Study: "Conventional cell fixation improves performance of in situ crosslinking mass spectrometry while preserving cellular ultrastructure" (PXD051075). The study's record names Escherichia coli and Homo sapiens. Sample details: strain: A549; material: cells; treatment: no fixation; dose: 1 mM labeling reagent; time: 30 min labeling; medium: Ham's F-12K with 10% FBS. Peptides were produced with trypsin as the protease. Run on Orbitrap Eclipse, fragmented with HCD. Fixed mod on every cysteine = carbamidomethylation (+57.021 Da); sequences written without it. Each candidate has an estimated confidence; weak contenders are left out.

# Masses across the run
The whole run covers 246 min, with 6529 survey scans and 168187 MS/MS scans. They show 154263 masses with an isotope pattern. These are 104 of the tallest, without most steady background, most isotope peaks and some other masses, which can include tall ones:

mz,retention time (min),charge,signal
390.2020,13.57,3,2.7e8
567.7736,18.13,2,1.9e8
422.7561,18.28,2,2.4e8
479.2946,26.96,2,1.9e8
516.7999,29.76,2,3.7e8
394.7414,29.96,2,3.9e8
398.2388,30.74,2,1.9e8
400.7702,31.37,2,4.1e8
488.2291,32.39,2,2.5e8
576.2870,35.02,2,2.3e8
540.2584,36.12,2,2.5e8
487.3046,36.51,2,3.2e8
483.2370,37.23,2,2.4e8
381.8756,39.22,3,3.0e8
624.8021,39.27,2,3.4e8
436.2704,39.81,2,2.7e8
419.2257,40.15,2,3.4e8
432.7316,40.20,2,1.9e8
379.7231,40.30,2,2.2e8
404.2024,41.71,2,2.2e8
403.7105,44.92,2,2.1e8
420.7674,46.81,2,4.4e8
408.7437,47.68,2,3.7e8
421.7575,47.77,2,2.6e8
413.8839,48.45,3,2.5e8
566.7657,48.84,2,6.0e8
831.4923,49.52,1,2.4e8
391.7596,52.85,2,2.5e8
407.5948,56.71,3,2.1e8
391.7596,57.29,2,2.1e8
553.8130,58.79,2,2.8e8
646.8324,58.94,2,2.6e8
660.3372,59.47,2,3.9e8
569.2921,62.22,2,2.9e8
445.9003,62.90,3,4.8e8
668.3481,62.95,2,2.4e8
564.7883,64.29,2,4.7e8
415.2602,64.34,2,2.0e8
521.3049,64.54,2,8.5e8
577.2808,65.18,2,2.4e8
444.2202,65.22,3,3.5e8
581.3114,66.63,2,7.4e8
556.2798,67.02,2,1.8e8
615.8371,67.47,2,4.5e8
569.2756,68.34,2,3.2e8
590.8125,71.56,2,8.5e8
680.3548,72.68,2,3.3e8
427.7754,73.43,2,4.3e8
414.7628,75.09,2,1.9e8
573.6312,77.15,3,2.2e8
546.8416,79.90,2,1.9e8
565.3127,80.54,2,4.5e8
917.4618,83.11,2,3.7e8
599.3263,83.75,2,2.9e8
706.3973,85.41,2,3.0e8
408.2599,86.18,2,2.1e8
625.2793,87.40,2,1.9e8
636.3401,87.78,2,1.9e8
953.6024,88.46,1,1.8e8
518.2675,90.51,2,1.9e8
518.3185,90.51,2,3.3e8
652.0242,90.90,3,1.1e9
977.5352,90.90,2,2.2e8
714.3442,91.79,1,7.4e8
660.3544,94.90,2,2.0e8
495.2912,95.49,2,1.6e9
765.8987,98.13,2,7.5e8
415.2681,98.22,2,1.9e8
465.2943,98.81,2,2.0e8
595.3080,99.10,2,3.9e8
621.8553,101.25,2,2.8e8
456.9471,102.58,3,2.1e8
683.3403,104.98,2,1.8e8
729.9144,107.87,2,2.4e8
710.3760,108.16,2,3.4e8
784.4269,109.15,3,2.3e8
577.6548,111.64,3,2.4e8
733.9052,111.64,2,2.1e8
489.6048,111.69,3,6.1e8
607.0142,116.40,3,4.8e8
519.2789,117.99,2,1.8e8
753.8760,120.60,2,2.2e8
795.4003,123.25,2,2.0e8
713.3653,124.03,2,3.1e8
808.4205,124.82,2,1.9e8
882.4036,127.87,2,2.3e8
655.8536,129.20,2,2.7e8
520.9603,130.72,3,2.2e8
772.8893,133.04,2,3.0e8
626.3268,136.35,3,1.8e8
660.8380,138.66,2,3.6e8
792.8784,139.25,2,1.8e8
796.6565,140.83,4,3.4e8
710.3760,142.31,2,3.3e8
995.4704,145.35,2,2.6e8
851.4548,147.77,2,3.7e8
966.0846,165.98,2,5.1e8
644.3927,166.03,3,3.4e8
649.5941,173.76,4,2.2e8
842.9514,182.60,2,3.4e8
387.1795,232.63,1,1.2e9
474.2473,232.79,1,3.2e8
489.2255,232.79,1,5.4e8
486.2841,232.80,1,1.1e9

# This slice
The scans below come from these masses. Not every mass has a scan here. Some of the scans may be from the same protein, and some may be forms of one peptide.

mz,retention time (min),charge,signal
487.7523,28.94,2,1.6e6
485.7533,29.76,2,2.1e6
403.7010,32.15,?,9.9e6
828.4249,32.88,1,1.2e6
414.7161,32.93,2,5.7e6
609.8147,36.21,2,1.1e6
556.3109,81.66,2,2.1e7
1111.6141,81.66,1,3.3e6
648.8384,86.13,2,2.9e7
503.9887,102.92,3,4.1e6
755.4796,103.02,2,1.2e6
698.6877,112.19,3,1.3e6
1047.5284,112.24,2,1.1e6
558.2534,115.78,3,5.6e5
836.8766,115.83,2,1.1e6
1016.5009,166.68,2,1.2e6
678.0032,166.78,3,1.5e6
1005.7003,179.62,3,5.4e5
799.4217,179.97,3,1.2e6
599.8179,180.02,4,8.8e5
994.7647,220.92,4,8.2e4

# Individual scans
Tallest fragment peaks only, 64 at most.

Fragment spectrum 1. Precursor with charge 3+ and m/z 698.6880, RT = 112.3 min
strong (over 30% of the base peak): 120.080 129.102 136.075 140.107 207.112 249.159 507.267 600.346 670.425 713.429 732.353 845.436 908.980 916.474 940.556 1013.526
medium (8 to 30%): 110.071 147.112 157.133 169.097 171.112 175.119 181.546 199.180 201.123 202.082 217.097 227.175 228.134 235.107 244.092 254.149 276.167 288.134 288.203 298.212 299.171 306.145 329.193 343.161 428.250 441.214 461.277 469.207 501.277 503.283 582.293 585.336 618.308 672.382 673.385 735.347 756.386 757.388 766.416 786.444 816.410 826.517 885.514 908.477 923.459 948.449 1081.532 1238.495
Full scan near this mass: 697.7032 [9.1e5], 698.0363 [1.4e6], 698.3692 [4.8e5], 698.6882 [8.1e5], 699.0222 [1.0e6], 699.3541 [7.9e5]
Candidate sequences:
1. FSAYIK[Propionyl]NSNPALNDNLEK: fairly high
Protein: Chloride intracellular channel protein 1 (CLIC1, O00299)
Peak identities:
120.080  Imm-F
129.102  y1-H2O
136.075  Imm-Y
147.112  y1
169.097  internal PA
202.082  internal NS
207.112  a2
217.097  b2-H2O
228.134  internal LN
235.107  b2
288.134  b3-H2O
298.212  internal IK[Propionyl]
299.171  internal K[Propionyl]N
306.145  b3
343.161  internal LND
441.214  a4
461.277  internal YIK[Propionyl]
469.207  b4
503.283  y4
507.267  y9++
582.293  b5
618.308  y5
732.353  y6
766.416  b6
845.436  y7
916.474  y8
1013.526  y9
1081.532  b9

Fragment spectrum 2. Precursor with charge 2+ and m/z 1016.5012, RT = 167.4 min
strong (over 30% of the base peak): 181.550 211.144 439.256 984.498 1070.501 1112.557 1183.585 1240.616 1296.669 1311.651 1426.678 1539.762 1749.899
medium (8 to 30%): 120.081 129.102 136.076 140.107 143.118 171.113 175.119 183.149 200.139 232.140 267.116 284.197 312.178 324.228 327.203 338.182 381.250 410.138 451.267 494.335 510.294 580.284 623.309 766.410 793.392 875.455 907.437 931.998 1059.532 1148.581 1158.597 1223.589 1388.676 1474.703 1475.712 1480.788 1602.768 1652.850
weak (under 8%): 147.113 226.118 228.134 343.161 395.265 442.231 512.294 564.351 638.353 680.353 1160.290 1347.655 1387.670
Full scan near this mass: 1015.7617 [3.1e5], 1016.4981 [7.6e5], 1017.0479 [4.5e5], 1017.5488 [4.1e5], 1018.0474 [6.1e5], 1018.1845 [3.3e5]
Candidate sequences:
1. MYDAAK[Propionyl]LLYNNVSNFGR: fairly high
Protein: Clathrin heavy chain 1 (CLTC, Q00610)
Peak identities:
120.081  Imm-F
136.076  Imm-Y
175.119  y1
232.140  y2
267.116  a2
327.203  internal AAK[Propionyl]
410.138  b3
442.231  internal DAAK[Propionyl]
580.284  y5
793.392  y7
907.437  y8
1070.501  y9
1183.585  y10
1296.669  y11
1480.788  y12
1539.762  b13

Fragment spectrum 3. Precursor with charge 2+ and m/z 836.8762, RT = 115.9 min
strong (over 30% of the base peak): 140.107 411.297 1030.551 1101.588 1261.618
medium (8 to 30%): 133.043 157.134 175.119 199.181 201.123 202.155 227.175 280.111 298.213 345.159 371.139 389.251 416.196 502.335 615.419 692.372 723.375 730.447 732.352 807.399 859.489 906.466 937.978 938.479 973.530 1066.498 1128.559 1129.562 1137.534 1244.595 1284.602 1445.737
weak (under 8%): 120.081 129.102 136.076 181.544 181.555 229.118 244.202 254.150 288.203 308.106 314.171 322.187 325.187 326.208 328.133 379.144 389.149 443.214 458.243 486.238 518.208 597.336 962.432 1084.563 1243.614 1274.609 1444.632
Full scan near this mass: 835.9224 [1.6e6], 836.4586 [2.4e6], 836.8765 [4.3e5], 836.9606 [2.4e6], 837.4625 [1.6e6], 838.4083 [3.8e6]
Candidate sequences:
1. EVCFACVDGK[Propionyl]EFR: fairly high
Protein: Clathrin heavy chain 1 (CLTC, Q00610)
Peak identities:
120.081  Imm-F
133.043  Imm-C(cam)
175.119  y1
201.123  a2
229.118  b2
322.187  y2
371.139  b3-H2O
379.144  internal CFA
389.149  b3
518.208  b4-H2O
692.372  y5
807.399  y6
906.466  y7
1066.498  y8
1137.534  y9
1284.602  y10
1444.632  y11

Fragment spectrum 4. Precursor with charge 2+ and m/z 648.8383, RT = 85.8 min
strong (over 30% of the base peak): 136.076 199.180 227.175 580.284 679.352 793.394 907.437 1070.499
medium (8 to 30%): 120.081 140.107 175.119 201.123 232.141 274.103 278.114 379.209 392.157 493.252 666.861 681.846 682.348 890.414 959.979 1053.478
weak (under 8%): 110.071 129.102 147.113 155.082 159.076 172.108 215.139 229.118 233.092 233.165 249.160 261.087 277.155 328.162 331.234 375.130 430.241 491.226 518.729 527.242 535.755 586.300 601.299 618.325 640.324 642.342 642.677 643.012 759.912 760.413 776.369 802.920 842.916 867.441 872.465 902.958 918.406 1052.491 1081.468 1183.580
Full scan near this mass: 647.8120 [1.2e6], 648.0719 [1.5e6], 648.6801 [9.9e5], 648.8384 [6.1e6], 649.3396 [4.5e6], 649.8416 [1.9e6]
Compared with scan 2, the neutral mass is about 735.33 Da lighter. Recurring here: scan 2's y1, y2, y5, y7, y8, y9 and y10.
Candidate sequences:
1. LLYNNVSNFGR: high
Protein: Clathrin heavy chain 1 (CLTC, Q00610)
Peak identities:
120.081  Imm-F
136.076  Imm-Y
175.119  y1
199.180  a2
227.175  b2
232.141  y2
249.160  internal LY-CO
277.155  internal LY
278.114  internal YN
328.162  internal NNV
379.209  y3
392.157  internal YNN
491.226  internal YNNV
493.252  y4
527.242  y9-NH3++
535.755  y9++
580.284  y5
601.299  b5-NH3
618.325  b5
640.324  precursor-NH3++
679.352  y6
776.369  y7-NH3
793.394  y7
890.414  y8-NH3
907.437  y8
1052.491  y9-H2O
1053.478  y9-NH3
1070.499  y9
1183.580  y10

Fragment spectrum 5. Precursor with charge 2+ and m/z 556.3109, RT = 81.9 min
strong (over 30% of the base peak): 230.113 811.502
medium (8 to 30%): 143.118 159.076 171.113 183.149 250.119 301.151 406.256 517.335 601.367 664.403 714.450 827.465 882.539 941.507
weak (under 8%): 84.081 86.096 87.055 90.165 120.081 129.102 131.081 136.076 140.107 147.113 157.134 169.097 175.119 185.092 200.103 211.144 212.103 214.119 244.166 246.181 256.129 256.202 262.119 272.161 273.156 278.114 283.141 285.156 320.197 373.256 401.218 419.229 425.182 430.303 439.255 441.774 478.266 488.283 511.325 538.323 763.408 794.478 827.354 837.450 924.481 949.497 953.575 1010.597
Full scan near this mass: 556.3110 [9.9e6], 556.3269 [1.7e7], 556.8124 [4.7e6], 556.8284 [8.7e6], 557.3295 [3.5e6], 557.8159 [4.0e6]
Candidate sequences:
1. AVNYFSK[Propionyl]VK: fairly high
Protein: Clathrin heavy chain 1 (CLTC, Q00610)
Peak identities:
84.081  Imm-K-NH3
87.055  Imm-N
120.081  Imm-F
129.102  y1-H2O
136.076  Imm-Y
143.118  a2
147.113  y1
171.113  b2
246.181  y2
285.156  b3
401.218  internal FSK[Propionyl]-H2O
419.229  internal FSK[Propionyl]
425.182  internal NYF
430.303  y3
517.335  y4
664.403  y5
827.465  y6
924.481  y7-NH3
941.507  y7

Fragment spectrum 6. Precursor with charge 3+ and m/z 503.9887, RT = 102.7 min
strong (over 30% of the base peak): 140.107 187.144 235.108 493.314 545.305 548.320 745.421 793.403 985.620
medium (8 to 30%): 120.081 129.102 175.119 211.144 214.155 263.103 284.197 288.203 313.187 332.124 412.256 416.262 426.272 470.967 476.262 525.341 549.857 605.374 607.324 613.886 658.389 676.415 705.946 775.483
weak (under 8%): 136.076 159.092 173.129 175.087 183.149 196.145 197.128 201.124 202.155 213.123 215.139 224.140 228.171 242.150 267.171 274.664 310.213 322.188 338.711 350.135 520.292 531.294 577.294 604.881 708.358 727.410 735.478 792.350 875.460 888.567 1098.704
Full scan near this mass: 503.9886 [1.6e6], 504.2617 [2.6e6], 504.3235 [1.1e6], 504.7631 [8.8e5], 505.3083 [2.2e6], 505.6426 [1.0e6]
Candidate sequences:
1. VK[Propionyl]QLPLVKPYLR: fairly high
Protein: Clathrin heavy chain 1 (CLTC, Q00610)
Peak identities:
136.076  Imm-Y
175.119  y1
267.171  b2-NH3
274.664  y4++
284.197  b2
288.203  y2
310.213  internal PLV
338.711  y5++
412.256  b3
426.272  internal K[Propionyl]QL
470.967  y11+++
493.314  y8++
525.341  b4
531.294  y4-NH3
548.320  y4
549.857  y9++
613.886  y10++
676.415  y5
705.946  y11++
735.478  b6
775.483  y6
888.567  y7
985.620  y8
1098.704  y9

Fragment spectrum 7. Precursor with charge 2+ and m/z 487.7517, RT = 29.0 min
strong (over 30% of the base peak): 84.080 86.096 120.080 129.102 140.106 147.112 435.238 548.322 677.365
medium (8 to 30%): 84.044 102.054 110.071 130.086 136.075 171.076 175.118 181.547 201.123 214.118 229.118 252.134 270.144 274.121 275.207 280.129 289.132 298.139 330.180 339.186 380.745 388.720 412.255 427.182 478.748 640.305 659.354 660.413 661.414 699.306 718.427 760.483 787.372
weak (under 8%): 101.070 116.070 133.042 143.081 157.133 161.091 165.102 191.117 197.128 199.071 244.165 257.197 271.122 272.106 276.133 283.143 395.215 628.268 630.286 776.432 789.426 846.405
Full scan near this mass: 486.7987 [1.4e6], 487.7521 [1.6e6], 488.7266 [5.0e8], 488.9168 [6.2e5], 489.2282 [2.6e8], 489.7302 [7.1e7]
Candidate sequences:
1. [Gln->pyro-Glu]-QSVELCKK: high
Protein: Clathrin heavy chain 1 (CLTC, Q00610) (or a close relative)
Peak identities:
84.044  a1
84.080  Imm-K-NH3
86.096  Imm-L/I
101.070  Imm-Q
102.054  Imm-E
129.102  y1-H2O
130.086  y1-NH3
133.042  Imm-C(cam)
147.112  y1
171.076  a2
199.071  b2
201.123  internal VE-CO
229.118  internal VE
257.197  y2-H2O
270.144  a3
274.121  internal LC
275.207  y2
280.129  b3-H2O
289.132  internal CK
298.139  b3
330.180  y5-H2O++
339.186  y5++
388.720  y6++
427.182  b4
435.238  y3
478.748  precursor-H2O++
548.322  y4
659.354  y5-H2O
677.365  y5
776.432  y6

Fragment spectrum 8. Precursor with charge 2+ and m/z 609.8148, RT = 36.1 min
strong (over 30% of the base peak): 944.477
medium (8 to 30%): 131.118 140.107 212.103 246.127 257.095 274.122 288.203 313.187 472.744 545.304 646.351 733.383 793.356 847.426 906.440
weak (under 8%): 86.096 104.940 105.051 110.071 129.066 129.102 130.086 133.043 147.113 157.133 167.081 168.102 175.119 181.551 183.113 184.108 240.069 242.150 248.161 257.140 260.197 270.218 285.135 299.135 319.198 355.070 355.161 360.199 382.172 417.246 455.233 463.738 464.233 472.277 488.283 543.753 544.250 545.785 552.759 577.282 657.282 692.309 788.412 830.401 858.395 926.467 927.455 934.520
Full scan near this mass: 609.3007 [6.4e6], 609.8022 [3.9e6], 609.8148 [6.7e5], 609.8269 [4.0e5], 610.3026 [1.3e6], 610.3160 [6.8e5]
Candidate sequences:
1. AGK[Propionyl]ITDEEATK: low
Protein: ATP-dependent 6-phosphofructokinase, muscle type (PFKM, P08237), if the peptide is right
Peak identities:
86.096  Imm-L/I
129.066  b2
129.102  y1-H2O
130.086  y1-NH3
147.113  y1
248.161  y2
313.187  b3
319.198  y3
545.785  y9++
577.282  y5
692.309  y6
793.356  y7
906.440  y8

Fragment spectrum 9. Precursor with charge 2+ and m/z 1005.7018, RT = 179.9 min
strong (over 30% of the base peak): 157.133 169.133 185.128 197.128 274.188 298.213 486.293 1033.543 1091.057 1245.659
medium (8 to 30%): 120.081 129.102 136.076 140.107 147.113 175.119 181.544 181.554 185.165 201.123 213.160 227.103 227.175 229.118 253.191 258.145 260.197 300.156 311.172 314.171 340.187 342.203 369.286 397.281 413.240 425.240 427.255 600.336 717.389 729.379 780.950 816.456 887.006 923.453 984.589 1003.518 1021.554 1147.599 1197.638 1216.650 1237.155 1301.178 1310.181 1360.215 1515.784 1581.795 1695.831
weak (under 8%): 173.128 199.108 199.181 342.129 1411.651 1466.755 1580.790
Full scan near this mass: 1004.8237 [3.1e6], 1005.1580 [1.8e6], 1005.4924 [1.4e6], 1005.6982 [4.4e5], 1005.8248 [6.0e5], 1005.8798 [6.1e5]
Candidate sequences: no reliable match

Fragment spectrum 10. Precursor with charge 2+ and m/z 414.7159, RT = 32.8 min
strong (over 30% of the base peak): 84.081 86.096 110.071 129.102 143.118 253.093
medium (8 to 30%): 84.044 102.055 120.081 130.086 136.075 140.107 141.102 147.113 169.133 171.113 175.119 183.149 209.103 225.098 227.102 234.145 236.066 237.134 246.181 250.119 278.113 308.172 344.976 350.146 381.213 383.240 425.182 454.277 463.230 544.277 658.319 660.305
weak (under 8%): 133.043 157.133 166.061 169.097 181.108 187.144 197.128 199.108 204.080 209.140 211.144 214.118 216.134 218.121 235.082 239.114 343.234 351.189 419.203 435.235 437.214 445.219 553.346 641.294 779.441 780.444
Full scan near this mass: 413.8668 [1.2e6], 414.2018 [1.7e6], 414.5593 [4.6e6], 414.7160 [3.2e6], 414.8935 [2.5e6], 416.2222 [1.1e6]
Relative to scan 5, this peptide measures about 283.19 Da lighter. Shared peaks include that scan's b2 and y1. Moved by the same mass: that scan's y4 to 234.145 (y2 here), y5 to 381.213 (y3 here), y6 to 544.277 (y4 here), y7 to 658.319 (y5 here).
Candidate sequences:
1. AVNYFSK: high
Protein: Clathrin heavy chain 1 (CLTC, Q00610)
Peak identities:
84.081  Imm-K-NH3
120.081  Imm-F
129.102  y1-H2O
130.086  y1-NH3
136.075  Imm-Y
143.118  a2
147.113  y1
171.113  b2
216.134  y2-H2O
234.145  y2
381.213  y3
425.182  internal NYF
544.277  y4
641.294  y5-NH3
658.319  y5
Further peaks fit a co-eluting peptide: DHPLPEVAHVK [z=3] - y2 246.181, b2 253.093, b3 350.146, y3 383.240, y4 454.277, b4 463.230, y5 553.346, y7 779.441

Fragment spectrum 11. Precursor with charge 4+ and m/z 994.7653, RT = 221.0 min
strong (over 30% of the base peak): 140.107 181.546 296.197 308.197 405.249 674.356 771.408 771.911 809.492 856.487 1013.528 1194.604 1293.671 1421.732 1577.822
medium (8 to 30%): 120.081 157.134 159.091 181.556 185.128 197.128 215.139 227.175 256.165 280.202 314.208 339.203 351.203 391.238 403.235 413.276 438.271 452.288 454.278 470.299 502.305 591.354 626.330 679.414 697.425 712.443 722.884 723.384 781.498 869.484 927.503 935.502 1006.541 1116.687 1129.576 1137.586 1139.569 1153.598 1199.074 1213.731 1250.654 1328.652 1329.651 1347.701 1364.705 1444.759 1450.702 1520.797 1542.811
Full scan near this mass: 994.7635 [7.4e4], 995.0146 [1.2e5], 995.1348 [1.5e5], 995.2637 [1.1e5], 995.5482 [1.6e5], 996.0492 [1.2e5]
Candidate sequences: no reliable match

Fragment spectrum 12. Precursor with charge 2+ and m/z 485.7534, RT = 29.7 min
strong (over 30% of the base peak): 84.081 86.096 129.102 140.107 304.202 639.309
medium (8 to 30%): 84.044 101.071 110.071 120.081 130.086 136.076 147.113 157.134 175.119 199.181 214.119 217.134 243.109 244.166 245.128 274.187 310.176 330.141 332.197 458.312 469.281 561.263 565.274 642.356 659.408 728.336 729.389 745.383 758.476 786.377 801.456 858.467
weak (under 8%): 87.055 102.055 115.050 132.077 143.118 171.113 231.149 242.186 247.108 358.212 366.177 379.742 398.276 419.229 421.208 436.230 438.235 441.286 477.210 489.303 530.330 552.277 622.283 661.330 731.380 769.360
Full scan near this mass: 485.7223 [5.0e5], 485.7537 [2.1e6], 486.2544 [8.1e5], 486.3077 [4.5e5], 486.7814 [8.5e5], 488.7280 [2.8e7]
Candidate sequences:
1. K[Propionyl]FSNQYK: fairly high
2. [Propionyl]-KFSNQYK: very low
The peaks do not settle the modification site.
Protein: Ras-related protein Rab-7a (RAB7A, P51149)
Peak identities (top candidate):
84.044  Imm-Q-NH3
84.081  Imm-K-NH3
87.055  Imm-N
101.071  Imm-Q
120.081  Imm-F
129.102  y1-H2O
130.086  y1-NH3
136.076  Imm-Y
147.113  y1
157.134  a1
304.202  a2
310.176  y2
330.141  internal SNQ
332.197  b2
419.229  b3
421.208  y3-NH3
438.235  y3
477.210  internal FSNQ
552.277  y4
622.283  y5-NH3
639.309  y5
661.330  b5
786.377  y6

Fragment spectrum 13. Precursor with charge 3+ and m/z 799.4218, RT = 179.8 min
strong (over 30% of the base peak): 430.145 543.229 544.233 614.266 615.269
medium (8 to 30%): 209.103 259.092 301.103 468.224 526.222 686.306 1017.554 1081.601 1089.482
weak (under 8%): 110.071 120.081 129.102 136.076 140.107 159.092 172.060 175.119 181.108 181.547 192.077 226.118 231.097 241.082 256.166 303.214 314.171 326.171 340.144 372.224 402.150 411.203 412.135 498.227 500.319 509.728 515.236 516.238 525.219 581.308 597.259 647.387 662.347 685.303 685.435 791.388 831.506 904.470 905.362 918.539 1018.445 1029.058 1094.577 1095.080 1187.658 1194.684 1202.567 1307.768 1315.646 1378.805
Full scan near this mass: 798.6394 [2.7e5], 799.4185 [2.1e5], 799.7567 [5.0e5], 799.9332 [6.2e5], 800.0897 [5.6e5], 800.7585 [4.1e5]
Candidate sequences:
1. AHMGMFTELAILYSK[Propionyl]FKPQK: fairly high
Protein: Clathrin heavy chain 1 (CLTC, Q00610) (or a close relative)
Peak identities:
110.071  Imm-H
120.081  Imm-F
129.102  y1-H2O
136.076  Imm-Y
181.108  a2
209.103  b2
340.144  b3
372.224  y3
500.319  y4
509.728  b9++
647.387  y5
831.506  y6
905.362  b8
918.539  y7
1018.445  b9
1029.058  y17++
1081.601  y8
1089.482  b10
1094.577  y18++
1095.080  y18++ iso1
1194.684  y9
1202.567  b11
1307.768  y10
1315.646  b12
1378.805  y11

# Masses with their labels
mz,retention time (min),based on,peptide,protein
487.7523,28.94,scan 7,[Gln->pyro-Glu]-QSVELCKK,CLTC (or a close relative)
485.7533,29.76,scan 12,K[Propionyl]FSNQYK (site uncertain),RAB7A
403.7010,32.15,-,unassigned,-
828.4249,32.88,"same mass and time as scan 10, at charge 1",AVNYFSK,CLTC
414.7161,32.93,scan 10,AVNYFSK,CLTC
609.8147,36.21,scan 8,AGK[Propionyl]ITDEEATK (only a guess),"PFKM, if the peptide is right"
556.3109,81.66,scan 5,AVNYFSK[Propionyl]VK,CLTC
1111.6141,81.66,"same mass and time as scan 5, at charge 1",AVNYFSK[Propionyl]VK,CLTC
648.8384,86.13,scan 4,LLYNNVSNFGR,CLTC
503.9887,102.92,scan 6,VK[Propionyl]QLPLVKPYLR,CLTC
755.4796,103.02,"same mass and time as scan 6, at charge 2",VK[Propionyl]QLPLVKPYLR,CLTC
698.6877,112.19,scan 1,FSAYIK[Propionyl]NSNPALNDNLEK,CLIC1
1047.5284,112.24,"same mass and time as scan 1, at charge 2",FSAYIK[Propionyl]NSNPALNDNLEK,CLIC1
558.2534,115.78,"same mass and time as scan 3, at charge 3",EVCFACVDGK[Propionyl]EFR,CLTC
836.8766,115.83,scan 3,EVCFACVDGK[Propionyl]EFR,CLTC
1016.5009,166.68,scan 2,MYDAAK[Propionyl]LLYNNVSNFGR,CLTC
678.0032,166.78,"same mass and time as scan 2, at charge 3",MYDAAK[Propionyl]LLYNNVSNFGR,CLTC
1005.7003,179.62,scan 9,unassigned,-
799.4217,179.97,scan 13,AHMGMFTELAILYSK[Propionyl]FKPQK,CLTC (or a close relative)
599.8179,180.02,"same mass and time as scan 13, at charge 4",AHMGMFTELAILYSK[Propionyl]FKPQK,CLTC (or a close relative)
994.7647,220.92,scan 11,unassigned,-

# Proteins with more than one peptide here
- Scans 2, 3, 4, 5, 6, 7, 10 and 13: 8 peptides of Clathrin heavy chain 1 (CLTC, Q00610). These scans cover residues 1210-1226, 1255-1267, 1312-1331, 1435-1453 and 1523-1530 of its 1675 residues. 2 of the peptides could also come from a close relative.